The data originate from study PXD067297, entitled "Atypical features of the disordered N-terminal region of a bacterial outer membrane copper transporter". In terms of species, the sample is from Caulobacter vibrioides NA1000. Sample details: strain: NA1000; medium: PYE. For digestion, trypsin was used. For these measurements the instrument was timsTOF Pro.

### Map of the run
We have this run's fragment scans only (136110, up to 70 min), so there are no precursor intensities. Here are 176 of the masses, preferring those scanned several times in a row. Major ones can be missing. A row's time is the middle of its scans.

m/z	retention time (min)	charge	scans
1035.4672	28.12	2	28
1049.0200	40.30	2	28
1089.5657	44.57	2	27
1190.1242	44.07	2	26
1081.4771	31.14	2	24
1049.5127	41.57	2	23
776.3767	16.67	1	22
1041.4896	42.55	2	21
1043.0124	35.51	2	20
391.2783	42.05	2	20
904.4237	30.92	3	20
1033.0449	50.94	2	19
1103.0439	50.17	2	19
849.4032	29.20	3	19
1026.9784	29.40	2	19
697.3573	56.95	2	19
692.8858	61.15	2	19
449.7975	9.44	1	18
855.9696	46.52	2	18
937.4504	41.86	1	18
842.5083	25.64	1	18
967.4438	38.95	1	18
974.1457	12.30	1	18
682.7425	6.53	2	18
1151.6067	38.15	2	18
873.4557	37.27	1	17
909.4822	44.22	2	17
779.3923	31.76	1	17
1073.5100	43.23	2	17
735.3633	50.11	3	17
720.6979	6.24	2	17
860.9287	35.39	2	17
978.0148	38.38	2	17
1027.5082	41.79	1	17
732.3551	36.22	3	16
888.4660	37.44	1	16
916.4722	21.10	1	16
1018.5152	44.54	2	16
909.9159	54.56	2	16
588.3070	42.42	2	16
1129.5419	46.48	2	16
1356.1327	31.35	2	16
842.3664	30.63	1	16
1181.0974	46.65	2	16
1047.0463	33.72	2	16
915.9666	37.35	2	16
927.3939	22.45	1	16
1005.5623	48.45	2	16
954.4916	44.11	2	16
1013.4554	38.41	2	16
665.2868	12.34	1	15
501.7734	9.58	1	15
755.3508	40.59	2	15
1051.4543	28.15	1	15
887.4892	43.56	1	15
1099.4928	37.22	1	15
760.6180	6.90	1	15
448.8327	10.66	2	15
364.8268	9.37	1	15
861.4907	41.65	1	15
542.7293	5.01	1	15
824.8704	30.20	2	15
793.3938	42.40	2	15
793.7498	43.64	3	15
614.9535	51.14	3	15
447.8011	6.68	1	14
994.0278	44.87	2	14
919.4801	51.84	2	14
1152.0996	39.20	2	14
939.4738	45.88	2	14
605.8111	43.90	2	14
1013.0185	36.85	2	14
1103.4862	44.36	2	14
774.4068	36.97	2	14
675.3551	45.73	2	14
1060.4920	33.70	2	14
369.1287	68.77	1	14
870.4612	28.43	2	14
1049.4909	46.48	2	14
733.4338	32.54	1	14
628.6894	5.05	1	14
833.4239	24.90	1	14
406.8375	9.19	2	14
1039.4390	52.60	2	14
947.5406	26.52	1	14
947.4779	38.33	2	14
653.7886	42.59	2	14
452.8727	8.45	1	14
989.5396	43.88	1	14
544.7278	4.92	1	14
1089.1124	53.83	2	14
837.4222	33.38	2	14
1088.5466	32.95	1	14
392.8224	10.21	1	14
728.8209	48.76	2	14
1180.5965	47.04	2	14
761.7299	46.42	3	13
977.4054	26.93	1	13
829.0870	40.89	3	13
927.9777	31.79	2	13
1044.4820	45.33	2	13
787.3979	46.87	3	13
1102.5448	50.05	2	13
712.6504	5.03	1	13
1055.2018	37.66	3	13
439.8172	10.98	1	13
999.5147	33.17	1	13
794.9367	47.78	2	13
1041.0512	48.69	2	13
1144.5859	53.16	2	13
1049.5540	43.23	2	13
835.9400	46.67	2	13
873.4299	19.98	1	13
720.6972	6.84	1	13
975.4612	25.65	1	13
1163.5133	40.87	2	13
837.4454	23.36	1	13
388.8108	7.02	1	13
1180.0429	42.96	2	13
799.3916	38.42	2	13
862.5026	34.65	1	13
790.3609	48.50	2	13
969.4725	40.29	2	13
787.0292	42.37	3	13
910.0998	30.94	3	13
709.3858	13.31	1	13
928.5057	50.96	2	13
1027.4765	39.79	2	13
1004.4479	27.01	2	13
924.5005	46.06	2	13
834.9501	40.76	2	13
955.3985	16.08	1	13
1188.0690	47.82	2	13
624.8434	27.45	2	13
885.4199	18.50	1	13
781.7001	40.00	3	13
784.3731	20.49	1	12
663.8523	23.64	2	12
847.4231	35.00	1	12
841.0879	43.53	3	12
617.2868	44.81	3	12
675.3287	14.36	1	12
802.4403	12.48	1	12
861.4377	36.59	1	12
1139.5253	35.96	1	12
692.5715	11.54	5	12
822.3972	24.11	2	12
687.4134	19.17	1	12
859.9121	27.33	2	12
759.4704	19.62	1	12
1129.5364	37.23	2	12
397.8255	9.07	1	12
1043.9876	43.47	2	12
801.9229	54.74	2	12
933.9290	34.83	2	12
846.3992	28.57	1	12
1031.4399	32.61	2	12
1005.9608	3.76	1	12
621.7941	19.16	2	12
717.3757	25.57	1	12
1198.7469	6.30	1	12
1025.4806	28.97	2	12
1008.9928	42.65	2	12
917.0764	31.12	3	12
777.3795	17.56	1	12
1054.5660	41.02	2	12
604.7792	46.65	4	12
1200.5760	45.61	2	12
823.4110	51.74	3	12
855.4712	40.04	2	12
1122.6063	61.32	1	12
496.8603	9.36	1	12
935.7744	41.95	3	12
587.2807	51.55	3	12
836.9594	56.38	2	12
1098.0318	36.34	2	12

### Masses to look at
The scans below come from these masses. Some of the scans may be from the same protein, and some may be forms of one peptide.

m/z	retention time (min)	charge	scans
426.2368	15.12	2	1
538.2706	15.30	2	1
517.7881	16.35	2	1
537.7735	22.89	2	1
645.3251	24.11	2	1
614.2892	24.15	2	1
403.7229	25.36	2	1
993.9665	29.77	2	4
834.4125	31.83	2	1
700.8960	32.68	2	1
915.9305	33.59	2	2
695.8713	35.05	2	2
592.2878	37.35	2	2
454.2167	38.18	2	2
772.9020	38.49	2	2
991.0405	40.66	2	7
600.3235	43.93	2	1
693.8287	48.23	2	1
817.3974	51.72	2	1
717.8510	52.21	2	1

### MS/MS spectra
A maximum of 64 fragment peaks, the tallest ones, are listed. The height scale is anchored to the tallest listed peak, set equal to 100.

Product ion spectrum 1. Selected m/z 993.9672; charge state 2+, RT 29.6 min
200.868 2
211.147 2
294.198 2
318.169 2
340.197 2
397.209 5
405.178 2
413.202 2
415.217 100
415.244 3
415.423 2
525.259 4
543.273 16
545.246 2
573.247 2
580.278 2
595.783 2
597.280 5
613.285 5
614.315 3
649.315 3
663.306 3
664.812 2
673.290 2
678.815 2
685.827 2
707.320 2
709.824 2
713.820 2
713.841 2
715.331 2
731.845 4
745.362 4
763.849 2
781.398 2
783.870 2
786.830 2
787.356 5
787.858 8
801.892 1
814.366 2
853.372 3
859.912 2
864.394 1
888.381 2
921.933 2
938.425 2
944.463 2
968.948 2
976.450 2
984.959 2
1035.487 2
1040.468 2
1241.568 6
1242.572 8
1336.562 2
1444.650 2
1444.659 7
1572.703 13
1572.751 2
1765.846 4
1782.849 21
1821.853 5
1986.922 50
Interpreted peaks: 318.169 is y3 +LGE, 415.217 is y4 +P, 543.273 is y5 +Q, 614.315 is y6 +A, 745.362 is y7 +M, 1444.650 is y14, 1040.468 is b10, 1242.572 is b12 +TT, 1444.659 is b14 +MA, 1572.703 is b15 +Q, 1782.849 is b17 +PL, 397.209 is y4-H2O, 525.259 is y5-H2O, 597.280 is y6-NH3, 763.849 is y15-NH3++, 713.820 is b14-H2O++, 1765.846 is b17-NH3, 1821.853 is b18-H2O, 984.959 is p-H2O++, 1986.922 is p, 405.178 is internal-TTMA
Match: LVAC[Carbamidomethyl]VHGDTSTTMAQPLGE (confidence 90%)
From: Serine-pyruvate aminotransferase (CCNA_02687, A0A0H3CB84)

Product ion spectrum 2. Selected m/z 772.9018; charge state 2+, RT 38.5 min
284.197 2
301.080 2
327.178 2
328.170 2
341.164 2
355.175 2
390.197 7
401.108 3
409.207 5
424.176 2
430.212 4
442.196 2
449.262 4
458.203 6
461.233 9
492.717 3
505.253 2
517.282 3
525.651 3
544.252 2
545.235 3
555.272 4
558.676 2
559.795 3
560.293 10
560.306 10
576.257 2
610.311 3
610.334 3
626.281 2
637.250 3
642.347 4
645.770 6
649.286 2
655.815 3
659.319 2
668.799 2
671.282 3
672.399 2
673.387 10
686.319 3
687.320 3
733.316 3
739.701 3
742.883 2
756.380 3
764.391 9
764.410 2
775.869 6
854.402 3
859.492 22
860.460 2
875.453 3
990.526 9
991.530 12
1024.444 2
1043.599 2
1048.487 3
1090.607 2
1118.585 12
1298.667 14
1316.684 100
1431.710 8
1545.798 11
Interpreted peaks: 390.197 is y4, 461.233 is y5 +A, 560.306 is y6 +V, 673.387 is y7 +I, 859.492 is y9 +SV, 990.526 is y10 +M, 1118.585 is y11 +Q, 559.795 is y11++, 1316.684 is y13 +PT, 1431.710 is y14 +D, 555.272 is b5, 686.319 is b6 +M, 1298.667 is y13-H2O, 409.207 is b4-H2O, 854.402 is b8-H2O, 764.391 is p-NH3++, 284.197 is internal-IVA, 458.203 is internal-PTQM, 545.235 is internal-PTQMS
Match: LDPTQMSVIVAGDAK (confidence 99%)
From: Peptidase, M16 family (CCNA_03699, A0A0H3CC94)

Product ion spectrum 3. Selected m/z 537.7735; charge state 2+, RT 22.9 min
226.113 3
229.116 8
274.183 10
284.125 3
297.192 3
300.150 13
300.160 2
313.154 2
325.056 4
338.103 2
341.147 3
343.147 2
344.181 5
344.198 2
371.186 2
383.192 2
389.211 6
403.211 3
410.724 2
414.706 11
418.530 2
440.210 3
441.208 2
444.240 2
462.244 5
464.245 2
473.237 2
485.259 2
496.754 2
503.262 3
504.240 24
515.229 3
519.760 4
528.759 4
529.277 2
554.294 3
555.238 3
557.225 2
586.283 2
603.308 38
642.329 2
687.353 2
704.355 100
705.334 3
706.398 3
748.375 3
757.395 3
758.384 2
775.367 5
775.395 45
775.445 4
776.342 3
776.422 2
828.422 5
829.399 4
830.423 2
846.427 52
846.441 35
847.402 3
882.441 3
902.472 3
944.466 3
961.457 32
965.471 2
Interpreted peaks: 274.183 is y2 +VR, 389.211 is y3 +D, 504.240 is y4 +D, 603.308 is y5 +V, 704.355 is y6 +T, 775.395 is y7 +A, 846.427 is y8 +A, 961.457 is y9 +D, 229.116 is b2 +LD, 300.160 is b3 +A, 371.186 is b4 +A, 586.283 is y5-NH3, 757.395 is y7-H2O, 828.422 is y8-H2O, 829.399 is y8-NH3, 414.706 is y8-H2O++, 528.759 is p-H2O++
Match: LDAATVDDVR (confidence 99%)
From: Peptidase, M16 family (CCNA_03699, A0A0H3CC94)

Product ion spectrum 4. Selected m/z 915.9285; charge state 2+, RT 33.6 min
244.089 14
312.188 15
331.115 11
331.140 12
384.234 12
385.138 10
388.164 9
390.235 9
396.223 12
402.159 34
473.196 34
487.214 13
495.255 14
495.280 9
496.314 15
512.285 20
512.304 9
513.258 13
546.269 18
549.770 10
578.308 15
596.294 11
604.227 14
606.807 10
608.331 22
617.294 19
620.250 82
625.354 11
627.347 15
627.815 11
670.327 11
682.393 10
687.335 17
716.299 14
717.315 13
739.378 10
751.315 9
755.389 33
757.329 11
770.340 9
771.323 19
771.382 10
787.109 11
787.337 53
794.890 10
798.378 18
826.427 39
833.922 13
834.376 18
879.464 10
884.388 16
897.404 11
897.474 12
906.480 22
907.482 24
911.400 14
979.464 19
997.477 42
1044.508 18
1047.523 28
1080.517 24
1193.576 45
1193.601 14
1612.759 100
Interpreted peaks: 620.250 is y6, 834.376 is y8 +TI, 1044.508 is y10 +PI, 331.140 is b3 +C[Carbamidomethyl]LG, 388.164 is b4 +G, 716.299 is b8, 787.337 is b9 +A, 884.388 is b10 +P, 997.477 is b11 +I, 1612.759 is b17, 979.464 is b11-H2O, 1080.517 is b12-H2O, 1193.601 is b13-H2O, 312.188 is internal-PIT, 402.159 is internal-SDQA, 512.304 is internal-PITIS
Match: C[Carbamidomethyl]LGGPSGSAPITISDQAAE (confidence 90%)
From: Serine-pyruvate aminotransferase (CCNA_02687, A0A0H3CB84)

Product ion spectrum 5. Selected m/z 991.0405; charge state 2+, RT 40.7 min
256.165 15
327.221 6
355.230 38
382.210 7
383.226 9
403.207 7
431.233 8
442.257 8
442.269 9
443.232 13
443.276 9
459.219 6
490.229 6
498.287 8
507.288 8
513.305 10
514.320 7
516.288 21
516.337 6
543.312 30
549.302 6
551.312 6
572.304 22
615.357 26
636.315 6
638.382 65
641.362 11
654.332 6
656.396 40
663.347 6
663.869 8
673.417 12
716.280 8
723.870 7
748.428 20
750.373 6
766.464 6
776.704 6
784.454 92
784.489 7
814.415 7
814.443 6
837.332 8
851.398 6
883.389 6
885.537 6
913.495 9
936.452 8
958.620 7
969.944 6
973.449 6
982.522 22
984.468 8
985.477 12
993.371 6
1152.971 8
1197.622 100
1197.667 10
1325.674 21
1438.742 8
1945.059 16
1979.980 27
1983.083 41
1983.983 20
Interpreted peaks: 516.288 is y5, 615.357 is y6 +V, 1197.622 is y12, 1325.674 is y13 +Q, 663.347 is y13++, 1438.742 is y14 +L, 256.165 is b3 +AAL, 355.230 is b4 +V, 442.269 is b5 +S, 543.312 is b6 +T, 656.396 is b7 +L, 784.454 is b8 +Q, 654.332 is y13-H2O++, 638.382 is b7-H2O, 982.522 is p-NH3++
Match: AALVSTLQPGDDVVVVNAGR (confidence 90%)
From: Serine-pyruvate aminotransferase (CCNA_02687, A0A0H3CB84)

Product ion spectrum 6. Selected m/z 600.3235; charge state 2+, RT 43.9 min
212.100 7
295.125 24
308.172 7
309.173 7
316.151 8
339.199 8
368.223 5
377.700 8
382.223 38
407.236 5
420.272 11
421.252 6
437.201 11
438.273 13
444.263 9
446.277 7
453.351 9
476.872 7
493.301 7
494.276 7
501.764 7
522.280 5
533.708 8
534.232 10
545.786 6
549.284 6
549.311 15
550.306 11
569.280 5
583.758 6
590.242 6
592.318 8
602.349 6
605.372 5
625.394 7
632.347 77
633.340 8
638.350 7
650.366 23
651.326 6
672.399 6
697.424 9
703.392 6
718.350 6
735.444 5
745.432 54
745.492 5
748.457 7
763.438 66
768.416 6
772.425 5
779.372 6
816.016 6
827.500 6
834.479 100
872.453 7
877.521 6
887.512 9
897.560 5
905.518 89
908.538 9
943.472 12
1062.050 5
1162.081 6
Interpreted peaks: 295.125 is y2 +FE, 437.201 is y4 +AA, 651.326 is y6 +TL, 308.172 is b3 +HAV, 421.252 is b4 +L, 549.311 is b5 +Q, 650.366 is b6 +T, 763.438 is b7 +L, 382.223 is b7++, 834.479 is b8 +A, 905.518 is b9 +A, 632.347 is b6-H2O, 633.340 is b6-NH3, 745.432 is b7-H2O, 887.512 is b9-H2O, 444.263 is b9-H2O++, 735.444 is a7, 877.521 is a9
Match: HAVLQTLAAFE (confidence 99%)
From: Serine-pyruvate aminotransferase (CCNA_02687, A0A0H3CB84)

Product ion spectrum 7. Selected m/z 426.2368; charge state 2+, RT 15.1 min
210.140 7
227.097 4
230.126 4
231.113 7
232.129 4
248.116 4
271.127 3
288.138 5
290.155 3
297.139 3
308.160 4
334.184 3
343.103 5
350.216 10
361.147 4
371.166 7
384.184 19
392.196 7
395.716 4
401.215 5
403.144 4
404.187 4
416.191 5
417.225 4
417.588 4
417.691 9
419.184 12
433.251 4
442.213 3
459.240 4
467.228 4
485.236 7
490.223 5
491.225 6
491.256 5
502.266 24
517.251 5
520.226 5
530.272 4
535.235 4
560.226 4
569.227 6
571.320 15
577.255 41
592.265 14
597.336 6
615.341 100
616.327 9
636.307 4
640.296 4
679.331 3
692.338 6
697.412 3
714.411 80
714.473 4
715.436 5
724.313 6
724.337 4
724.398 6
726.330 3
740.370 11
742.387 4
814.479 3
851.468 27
Interpreted peaks: 401.215 is y3 +PER, 502.266 is y4 +T, 615.341 is y5 +L, 714.411 is y6 +V, 350.216 is b3 +HVL, 384.184 is y3-NH3, 485.236 is y4-NH3, 597.336 is y5-H2O, 433.251 is b4-H2O, 417.225 is p-H2O++, 851.468 is p
Match: HVLTPER (confidence 95%)
From: Queuine tRNA-ribosyltransferase (tgt, Q9A7Y1)

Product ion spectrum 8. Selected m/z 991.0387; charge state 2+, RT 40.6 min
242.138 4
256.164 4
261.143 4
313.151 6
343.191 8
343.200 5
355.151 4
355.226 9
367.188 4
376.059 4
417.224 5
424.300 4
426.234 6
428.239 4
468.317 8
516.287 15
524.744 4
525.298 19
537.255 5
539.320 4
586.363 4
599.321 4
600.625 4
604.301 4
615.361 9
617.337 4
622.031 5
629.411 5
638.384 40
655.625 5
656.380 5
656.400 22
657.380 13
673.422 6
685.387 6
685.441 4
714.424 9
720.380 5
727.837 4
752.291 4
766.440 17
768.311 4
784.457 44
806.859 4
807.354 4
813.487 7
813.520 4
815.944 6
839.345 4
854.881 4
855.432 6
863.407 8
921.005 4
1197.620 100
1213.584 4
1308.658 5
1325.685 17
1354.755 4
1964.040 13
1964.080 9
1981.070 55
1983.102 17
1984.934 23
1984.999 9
Same precursor as scan 5 and at about the same time. Shared peaks include scan 5's b3, b7, b8, y5, y6, y12 and y13.
Interpreted peaks: 417.224 is y4, 516.287 is y5 +V, 615.361 is y6 +V, 714.424 is y7 +V, 813.487 is y8 +V, 1197.620 is y12, 599.321 is y12++, 1325.685 is y13 +Q, 256.164 is b3 +AAL, 656.400 is b7, 784.457 is b8 +Q, 1308.658 is y13-NH3, 525.298 is b6-H2O, 638.384 is b7-H2O, 766.440 is b8-H2O, 1981.070 is p, 343.200 is internal-TLQ
Match: AALVSTLQPGDDVVVVNAGR (confidence 90%)
From: Serine-pyruvate aminotransferase (CCNA_02687, A0A0H3CB84)

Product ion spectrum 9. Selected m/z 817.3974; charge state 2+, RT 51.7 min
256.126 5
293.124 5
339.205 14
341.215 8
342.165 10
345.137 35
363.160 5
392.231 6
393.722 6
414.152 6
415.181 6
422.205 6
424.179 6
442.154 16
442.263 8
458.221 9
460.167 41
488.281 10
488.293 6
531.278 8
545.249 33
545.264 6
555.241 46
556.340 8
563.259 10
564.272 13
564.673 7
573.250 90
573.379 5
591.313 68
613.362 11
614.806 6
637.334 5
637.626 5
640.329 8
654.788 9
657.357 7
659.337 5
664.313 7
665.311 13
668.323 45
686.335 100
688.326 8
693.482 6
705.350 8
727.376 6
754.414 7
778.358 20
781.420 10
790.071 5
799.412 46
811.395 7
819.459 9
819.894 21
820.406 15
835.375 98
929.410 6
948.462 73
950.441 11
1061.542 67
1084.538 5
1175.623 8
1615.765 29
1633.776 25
Interpreted peaks: 563.259 is y4, 664.313 is y5 +T, 778.358 is y6 +N, 835.375 is y7 +G, 948.462 is y8 +L, 1061.542 is y9 +I, 531.278 is y9++, 345.137 is b4, 460.167 is b5 +D, 573.250 is b6 +I, 686.335 is b7 +I, 799.412 is b8 +L, 442.154 is b5-H2O, 555.241 is b6-H2O, 668.323 is b7-H2O, 781.420 is b8-H2O, 1633.776 is p
Match: DTGADIILGNTYHLM (confidence 99%)
From: Queuine tRNA-ribosyltransferase (tgt, Q9A7Y1)

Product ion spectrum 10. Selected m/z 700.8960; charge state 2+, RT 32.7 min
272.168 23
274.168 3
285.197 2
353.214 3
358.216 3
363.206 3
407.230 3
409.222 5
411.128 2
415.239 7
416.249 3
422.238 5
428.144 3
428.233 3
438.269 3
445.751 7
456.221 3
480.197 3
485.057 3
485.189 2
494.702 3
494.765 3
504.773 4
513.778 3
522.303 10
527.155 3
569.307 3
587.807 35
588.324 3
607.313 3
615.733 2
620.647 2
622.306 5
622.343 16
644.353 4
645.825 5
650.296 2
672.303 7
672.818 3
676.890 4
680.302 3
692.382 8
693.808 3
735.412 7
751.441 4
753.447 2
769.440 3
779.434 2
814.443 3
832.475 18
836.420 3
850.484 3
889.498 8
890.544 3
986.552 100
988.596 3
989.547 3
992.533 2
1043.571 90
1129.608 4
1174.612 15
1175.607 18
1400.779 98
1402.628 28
Interpreted peaks: 272.168 is y2 +PR, 622.343 is y5 +NVH, 735.412 is y6 +I, 832.475 is y7 +P, 889.498 is y8 +G, 986.552 is y9 +P, 1043.571 is y10 +G, 1174.612 is y11 +M, 587.807 is y11++, 644.353 is y12++ +L, 358.216 is b3 +LLM, 415.239 is b4 +G, 569.307 is b6 +PG, 779.434 is b8 +PI, 1129.608 is b11 +NVH, 513.778 is y10-NH3++, 692.382 is p-NH3++, 1400.779 is p, 1175.607 is y11 isotope
Match: LLMGPGPINVHPR (confidence 99%)
From: Serine-pyruvate aminotransferase (CCNA_02687, A0A0H3CB84)

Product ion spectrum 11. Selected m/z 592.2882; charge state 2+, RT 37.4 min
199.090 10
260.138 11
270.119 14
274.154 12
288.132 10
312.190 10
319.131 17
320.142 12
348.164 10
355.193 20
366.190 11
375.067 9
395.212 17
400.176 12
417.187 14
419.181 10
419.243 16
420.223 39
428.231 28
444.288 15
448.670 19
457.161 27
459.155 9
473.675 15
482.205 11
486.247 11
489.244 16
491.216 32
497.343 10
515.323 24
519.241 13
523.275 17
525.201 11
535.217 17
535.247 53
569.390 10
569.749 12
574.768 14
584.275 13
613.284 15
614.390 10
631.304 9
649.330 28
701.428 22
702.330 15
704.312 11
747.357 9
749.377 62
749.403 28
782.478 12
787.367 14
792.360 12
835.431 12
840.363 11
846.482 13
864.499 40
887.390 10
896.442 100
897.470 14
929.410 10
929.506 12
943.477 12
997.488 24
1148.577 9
Interpreted peaks: 535.247 is y5, 749.377 is y7 +TI, 896.442 is y8 +F, 997.488 is y9 +T, 288.132 is b2 +WT, 649.330 is b5 +FTI, 631.304 is y6-NH3, 270.119 is b2-H2O, 417.187 is b3-H2O, 260.138 is a2
Match: WTFTIDGTSR (confidence 99%)
From: Serine-pyruvate aminotransferase (CCNA_02687, A0A0H3CB84)

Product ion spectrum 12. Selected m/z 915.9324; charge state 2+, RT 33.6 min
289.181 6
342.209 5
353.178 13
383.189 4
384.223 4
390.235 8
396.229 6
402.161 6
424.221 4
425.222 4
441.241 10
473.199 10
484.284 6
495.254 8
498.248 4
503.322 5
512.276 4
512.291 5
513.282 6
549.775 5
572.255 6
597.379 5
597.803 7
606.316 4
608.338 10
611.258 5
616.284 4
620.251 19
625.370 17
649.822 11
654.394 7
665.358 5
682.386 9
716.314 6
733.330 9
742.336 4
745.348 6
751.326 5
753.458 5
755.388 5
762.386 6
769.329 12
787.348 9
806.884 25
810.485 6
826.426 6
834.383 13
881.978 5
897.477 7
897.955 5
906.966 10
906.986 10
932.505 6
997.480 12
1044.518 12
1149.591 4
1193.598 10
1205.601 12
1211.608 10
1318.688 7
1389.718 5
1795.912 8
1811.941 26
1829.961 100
The same precursor as scan 4 and at about the same time. Recurring here: scan 4's b8, b9, b11, y6, y8 and y10.
Interpreted peaks: 620.251 is y6, 733.330 is y7 +I, 834.383 is y8 +T, 1044.518 is y10 +PI, 572.255 is b6, 716.314 is b8 +GS, 787.348 is b9 +A, 997.480 is b11 +PI, 1211.608 is b13 +TI, 611.258 is b7-H2O, 769.329 is b9-H2O, 1193.598 is b13-H2O, 402.161 is internal-SDQA
Match: C[Carbamidomethyl]LGGPSGSAPITISDQAAE (confidence 90%)
From: Serine-pyruvate aminotransferase (CCNA_02687, A0A0H3CB84)

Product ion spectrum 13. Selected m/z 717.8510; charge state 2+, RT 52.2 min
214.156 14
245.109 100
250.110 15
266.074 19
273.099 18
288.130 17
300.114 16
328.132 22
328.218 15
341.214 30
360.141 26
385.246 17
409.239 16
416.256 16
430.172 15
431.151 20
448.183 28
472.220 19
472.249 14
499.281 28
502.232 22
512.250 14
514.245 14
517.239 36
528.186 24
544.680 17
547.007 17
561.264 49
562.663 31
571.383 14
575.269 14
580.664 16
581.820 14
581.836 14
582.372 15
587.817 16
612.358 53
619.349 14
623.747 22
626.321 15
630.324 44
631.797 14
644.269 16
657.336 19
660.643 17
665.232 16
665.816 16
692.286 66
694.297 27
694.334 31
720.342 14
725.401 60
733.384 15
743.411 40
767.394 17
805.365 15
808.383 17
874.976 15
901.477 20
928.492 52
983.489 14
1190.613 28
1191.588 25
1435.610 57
Interpreted peaks: 245.109 is y2 +PE, 360.141 is y3 +D, 692.286 is y6 +GQF, 805.365 is y7 +L, 517.239 is b5, 630.324 is b6 +L, 743.411 is b7 +L, 928.492 is b9 +GQ, 725.401 is b7-H2O, 341.214 is internal-VQL, 448.183 is internal-GQFD
Match: AMSVQLLGQFDPE (confidence 99%)
From: Serine-pyruvate aminotransferase (CCNA_02687, A0A0H3CB84)

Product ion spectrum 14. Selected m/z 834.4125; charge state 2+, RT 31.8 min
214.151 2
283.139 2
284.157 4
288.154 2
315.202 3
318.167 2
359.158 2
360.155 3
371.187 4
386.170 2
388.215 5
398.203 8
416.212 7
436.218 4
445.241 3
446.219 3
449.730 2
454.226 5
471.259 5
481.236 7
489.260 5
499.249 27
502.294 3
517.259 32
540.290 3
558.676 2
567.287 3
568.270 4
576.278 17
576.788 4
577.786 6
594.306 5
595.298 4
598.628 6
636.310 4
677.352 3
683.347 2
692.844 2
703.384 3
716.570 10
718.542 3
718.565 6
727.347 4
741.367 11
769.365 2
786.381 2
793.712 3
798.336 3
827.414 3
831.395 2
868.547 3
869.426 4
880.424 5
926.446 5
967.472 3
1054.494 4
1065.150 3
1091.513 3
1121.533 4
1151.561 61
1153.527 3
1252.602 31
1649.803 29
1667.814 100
Interpreted peaks: 594.306 is y6, 741.367 is y7 +F, 869.426 is y8 +Q, 926.446 is y9 +G, 1054.494 is y10 +Q, 1151.561 is y11 +P, 576.278 is y11++, 1252.602 is y12 +T, 683.347 is y13++ +L, 416.212 is b5, 517.259 is b6 +T, 398.203 is b5-H2O, 499.249 is b6-H2O, 1667.814 is p, 283.139 is internal-PQG, 288.154 is internal-SSL
Match: AGSSLTPQGQFGGFSAR (confidence 99%)
From: Peptidase, M16 family (CCNA_03699, A0A0H3CC94)

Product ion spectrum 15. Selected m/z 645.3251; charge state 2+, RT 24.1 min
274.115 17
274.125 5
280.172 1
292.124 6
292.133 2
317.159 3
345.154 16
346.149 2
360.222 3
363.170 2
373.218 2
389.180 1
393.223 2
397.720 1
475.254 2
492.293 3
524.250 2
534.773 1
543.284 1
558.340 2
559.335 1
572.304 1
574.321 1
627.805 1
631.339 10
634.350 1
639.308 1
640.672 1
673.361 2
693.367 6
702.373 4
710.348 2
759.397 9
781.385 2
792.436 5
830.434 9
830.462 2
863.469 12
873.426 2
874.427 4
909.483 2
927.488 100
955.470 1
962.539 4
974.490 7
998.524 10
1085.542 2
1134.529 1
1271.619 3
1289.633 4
Interpreted peaks: 360.222 is y4, 475.254 is y5 +D, 574.321 is y6 +V, 631.339 is y7 +G, 702.373 is y8 +A, 759.397 is y9 +G, 830.434 is y10 +A, 927.488 is y11 +P, 998.524 is y12 +A, 1085.542 is y13 +S, 543.284 is y13++, 292.133 is b3 +GFS, 363.170 is b4 +A, 909.483 is y11-H2O, 534.773 is y13-NH3++, 274.115 is b3-H2O, 345.154 is b4-H2O
Match: GFSAPAGAGVDAAAK (confidence 99%)
From: Serine-pyruvate aminotransferase (CCNA_02687, A0A0H3CB84)

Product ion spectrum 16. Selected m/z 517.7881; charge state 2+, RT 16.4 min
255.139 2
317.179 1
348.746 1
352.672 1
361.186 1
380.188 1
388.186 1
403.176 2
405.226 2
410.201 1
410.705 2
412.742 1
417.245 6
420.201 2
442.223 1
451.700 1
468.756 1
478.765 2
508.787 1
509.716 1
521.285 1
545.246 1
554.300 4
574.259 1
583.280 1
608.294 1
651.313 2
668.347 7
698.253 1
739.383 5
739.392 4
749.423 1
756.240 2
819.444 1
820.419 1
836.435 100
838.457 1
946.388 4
Interpreted peaks: 417.245 is y3 +LER, 554.300 is y4 +H, 668.347 is y5 +N, 739.383 is y6 +A, 836.435 is y7 +P, 651.313 is y5-NH3, 361.186 is y6-H2O++, 508.787 is p-H2O++, 420.201 is internal-PANH
Match: VVPANHLER (confidence 99%)
From: Peptidase, M16 family (CCNA_03699, A0A0H3CC94)

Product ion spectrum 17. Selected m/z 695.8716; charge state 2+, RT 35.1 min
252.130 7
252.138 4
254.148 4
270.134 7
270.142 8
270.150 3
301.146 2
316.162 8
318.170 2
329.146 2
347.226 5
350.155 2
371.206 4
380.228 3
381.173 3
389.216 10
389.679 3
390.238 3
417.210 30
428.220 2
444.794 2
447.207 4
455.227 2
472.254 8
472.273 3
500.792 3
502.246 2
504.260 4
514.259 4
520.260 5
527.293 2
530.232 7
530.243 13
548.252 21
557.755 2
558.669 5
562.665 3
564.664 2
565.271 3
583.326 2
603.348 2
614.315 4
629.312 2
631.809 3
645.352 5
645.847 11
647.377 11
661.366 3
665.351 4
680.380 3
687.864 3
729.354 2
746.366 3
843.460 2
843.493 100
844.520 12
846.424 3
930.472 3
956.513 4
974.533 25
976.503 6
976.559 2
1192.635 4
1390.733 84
Interpreted peaks: 347.226 is y3 +TVK, 647.377 is y7, 843.493 is y9 +PV, 974.533 is y10 +M, 1192.635 is y12 +AF, 645.352 is y13++ +P, 270.142 is b3 +TPA, 417.210 is b4 +F, 548.252 is b5 +M, 472.273 is y5-NH3, 956.513 is y10-H2O, 252.138 is b3-H2O, 530.243 is b5-H2O, 389.216 is a4, 520.260 is a5, 1390.733 is p, 254.148 is internal-PVG, 316.162 is internal-PAF, 350.155 is internal-AFM, 447.207 is internal-PAFM
Match: TPAFMPVGTAATVK (confidence 99%)
From: Queuine tRNA-ribosyltransferase (tgt, Q9A7Y1)

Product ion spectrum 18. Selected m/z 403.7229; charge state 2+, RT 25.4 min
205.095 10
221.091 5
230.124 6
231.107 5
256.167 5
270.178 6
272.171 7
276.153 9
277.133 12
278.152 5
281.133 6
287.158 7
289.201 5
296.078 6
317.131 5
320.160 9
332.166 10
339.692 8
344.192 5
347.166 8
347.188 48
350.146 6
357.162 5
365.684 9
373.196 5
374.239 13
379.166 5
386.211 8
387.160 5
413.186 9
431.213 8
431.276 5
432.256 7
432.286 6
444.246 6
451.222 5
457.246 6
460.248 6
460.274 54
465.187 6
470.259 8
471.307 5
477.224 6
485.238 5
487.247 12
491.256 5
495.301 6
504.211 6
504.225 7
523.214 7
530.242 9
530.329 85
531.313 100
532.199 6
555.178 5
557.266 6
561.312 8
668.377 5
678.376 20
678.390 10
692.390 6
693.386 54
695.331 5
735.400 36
Interpreted peaks: 276.153 is y2 +EK, 347.188 is y3 +A, 460.274 is y4 +L, 531.313 is y5 +A, 678.376 is y6 +F, 339.692 is y6++, 735.400 is y7 +G, 347.166 is b4, 460.248 is b5 +L, 432.256 is a5
Match: AGFALAEK (confidence 99%)
From: Peptidase, M16 family (CCNA_03699, A0A0H3CC94)

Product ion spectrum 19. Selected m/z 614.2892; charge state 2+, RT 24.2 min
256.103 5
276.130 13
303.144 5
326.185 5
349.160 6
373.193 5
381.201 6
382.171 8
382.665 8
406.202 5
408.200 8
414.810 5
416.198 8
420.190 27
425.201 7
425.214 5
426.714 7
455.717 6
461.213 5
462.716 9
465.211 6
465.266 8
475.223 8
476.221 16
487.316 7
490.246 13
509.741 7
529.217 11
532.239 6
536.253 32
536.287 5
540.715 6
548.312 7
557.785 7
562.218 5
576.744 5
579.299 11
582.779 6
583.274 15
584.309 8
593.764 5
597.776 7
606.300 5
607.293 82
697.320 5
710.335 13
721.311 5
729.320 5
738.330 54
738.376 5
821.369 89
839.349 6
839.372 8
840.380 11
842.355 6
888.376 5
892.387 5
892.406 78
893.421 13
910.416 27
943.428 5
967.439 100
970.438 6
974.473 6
Interpreted peaks: 490.246 is y5, 408.200 is b4, 465.211 is b5 +G, 536.253 is b6 +A, 607.293 is b7 +A, 738.330 is b8 +M, 839.372 is b9 +T, 420.190 is b9++, 910.416 is b10 +A, 455.717 is b10++, 967.439 is b11 +G, 721.311 is b8-NH3, 821.369 is b9-H2O, 892.406 is b10-H2O, 475.223 is b11-H2O++, 579.299 is a7, 710.335 is a8
Match: HAQAGAAMTAGLE (confidence 99%)
From: Serine-pyruvate aminotransferase (CCNA_02687, A0A0H3CB84)

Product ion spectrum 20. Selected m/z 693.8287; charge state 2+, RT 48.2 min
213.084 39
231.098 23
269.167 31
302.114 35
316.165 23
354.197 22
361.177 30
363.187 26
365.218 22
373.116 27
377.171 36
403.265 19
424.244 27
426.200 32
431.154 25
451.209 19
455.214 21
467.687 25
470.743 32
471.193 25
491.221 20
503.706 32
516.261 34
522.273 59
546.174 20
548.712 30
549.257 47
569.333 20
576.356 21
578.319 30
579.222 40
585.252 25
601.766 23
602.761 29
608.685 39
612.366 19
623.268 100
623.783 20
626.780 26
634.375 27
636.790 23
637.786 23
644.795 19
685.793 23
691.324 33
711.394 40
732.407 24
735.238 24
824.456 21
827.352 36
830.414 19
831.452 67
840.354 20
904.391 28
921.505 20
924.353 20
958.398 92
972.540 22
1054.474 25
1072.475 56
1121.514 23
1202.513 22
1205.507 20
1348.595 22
Interpreted peaks: 363.187 is y3 +SEK, 549.257 is y4 +W, 827.352 is y6 +DY, 958.398 is y7 +M, 1202.513 is y9 +MI, 601.766 is y9++, 316.165 is b3 +LAM, 471.193 is y7-NH3++, 1054.474 is y8-NH3
Match: LAMIMDYWSEK (confidence 99%)
From: Serine-pyruvate aminotransferase (CCNA_02687, A0A0H3CB84)

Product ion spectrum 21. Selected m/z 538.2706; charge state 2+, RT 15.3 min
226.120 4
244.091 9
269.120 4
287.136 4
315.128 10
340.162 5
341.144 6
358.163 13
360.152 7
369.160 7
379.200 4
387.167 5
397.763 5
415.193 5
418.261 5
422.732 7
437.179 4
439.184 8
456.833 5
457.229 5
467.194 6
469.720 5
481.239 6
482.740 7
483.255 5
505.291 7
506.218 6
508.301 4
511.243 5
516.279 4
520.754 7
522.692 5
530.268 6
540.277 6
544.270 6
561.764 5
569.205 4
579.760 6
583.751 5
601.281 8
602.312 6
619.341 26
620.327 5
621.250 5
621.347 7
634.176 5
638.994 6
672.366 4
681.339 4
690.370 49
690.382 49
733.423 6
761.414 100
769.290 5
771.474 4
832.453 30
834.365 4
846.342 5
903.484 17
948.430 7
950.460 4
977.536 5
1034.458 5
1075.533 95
Interpreted peaks: 418.261 is y4, 505.291 is y5 +S, 619.341 is y6 +N, 690.382 is y7 +A, 761.414 is y8 +A, 832.453 is y9 +A, 903.484 is y10 +A, 244.091 is b3 +GDA, 315.128 is b4 +A, 602.312 is y6-NH3, 672.366 is y7-H2O, 439.184 is b6-H2O, 1075.533 is p, 360.152 is internal-ANSS
Match: GDAAAANSSLAK (confidence 99%)
From: Peptidase, M16 family (CCNA_03699, A0A0H3CC94)

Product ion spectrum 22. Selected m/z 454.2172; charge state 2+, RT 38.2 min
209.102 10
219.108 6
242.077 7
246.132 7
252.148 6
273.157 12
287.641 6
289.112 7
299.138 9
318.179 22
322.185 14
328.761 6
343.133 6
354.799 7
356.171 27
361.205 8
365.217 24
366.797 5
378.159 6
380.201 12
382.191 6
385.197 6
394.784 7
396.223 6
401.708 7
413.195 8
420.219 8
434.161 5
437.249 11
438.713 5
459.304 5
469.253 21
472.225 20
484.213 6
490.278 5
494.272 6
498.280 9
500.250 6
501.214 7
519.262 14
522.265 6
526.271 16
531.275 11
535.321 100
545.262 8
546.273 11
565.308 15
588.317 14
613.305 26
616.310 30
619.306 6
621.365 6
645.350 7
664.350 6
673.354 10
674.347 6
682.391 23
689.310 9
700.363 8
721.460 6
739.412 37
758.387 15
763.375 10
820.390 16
Interpreted peaks: 545.262 is y4, 616.310 is y5 +A, 763.375 is y6 +F, 382.191 is y6++, 820.390 is y7 +G, 613.305 is b6
Match: SGFAHLFE (confidence 85%)
From: Peptidase, M16 family (CCNA_03699, A0A0H3CC94)

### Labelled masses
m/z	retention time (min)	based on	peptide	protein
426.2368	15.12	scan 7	HVLTPER	tgt
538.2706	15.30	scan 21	GDAAAANSSLAK	Peptidase, M16 family (A0A0H3CC94)
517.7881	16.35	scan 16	VVPANHLER	Peptidase, M16 family (A0A0H3CC94)
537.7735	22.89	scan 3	LDAATVDDVR	Peptidase, M16 family (A0A0H3CC94)
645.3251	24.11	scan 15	GFSAPAGAGVDAAAK	Serine-pyruvate aminotransferase (A0A0H3CB84)
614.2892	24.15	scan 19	HAQAGAAMTAGLE	Serine-pyruvate aminotransferase (A0A0H3CB84)
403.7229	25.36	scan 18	AGFALAEK	Peptidase, M16 family (A0A0H3CC94)
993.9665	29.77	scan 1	LVAC[Carbamidomethyl]VHGDTSTTMAQPLGE	Serine-pyruvate aminotransferase (A0A0H3CB84)
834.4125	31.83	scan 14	AGSSLTPQGQFGGFSAR	Peptidase, M16 family (A0A0H3CC94)
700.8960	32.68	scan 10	LLMGPGPINVHPR	Serine-pyruvate aminotransferase (A0A0H3CB84)
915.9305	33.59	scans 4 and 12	C[Carbamidomethyl]LGGPSGSAPITISDQAAE	Serine-pyruvate aminotransferase (A0A0H3CB84)
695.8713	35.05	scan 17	TPAFMPVGTAATVK	tgt
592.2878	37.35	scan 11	WTFTIDGTSR	Serine-pyruvate aminotransferase (A0A0H3CB84)
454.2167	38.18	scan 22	SGFAHLFE	Peptidase, M16 family (A0A0H3CC94)
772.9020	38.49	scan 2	LDPTQMSVIVAGDAK	Peptidase, M16 family (A0A0H3CC94)
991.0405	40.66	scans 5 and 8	AALVSTLQPGDDVVVVNAGR	Serine-pyruvate aminotransferase (A0A0H3CB84)
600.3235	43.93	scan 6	HAVLQTLAAFE	Serine-pyruvate aminotransferase (A0A0H3CB84)
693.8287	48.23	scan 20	LAMIMDYWSEK	Serine-pyruvate aminotransferase (A0A0H3CB84)
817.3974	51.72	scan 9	DTGADIILGNTYHLM	tgt
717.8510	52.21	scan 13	AMSVQLLGQFDPE	Serine-pyruvate aminotransferase (A0A0H3CB84)

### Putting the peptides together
- Scans 1, 4, 5, 6, 8, 10, 11, 12, 13, 15, 19 and 20: 10 peptides of Serine-pyruvate aminotransferase (CCNA_02687, A0A0H3CB84). These scans cover residues 33-45, 49-61, 83-92, 97-116, 159-177, 219-237, 269-279, 313-325, 392-402 and 409-423 of its 426 residues.
- Scans 2, 3, 14, 16, 18, 21 and 22: 7 peptides of Peptidase, M16 family (CCNA_03699, A0A0H3CC94). These scans cover residues 85-92, 132-140, 208-217, 416-427, 703-710, 795-811 and 904-918 of its 948 residues.
- Scans 7, 9 and 17: 3 peptides of Queuine tRNA-ribosyltransferase (tgt, Q9A7Y1). These scans cover residues 29-42, 51-65 and 123-129 of its 371 residues.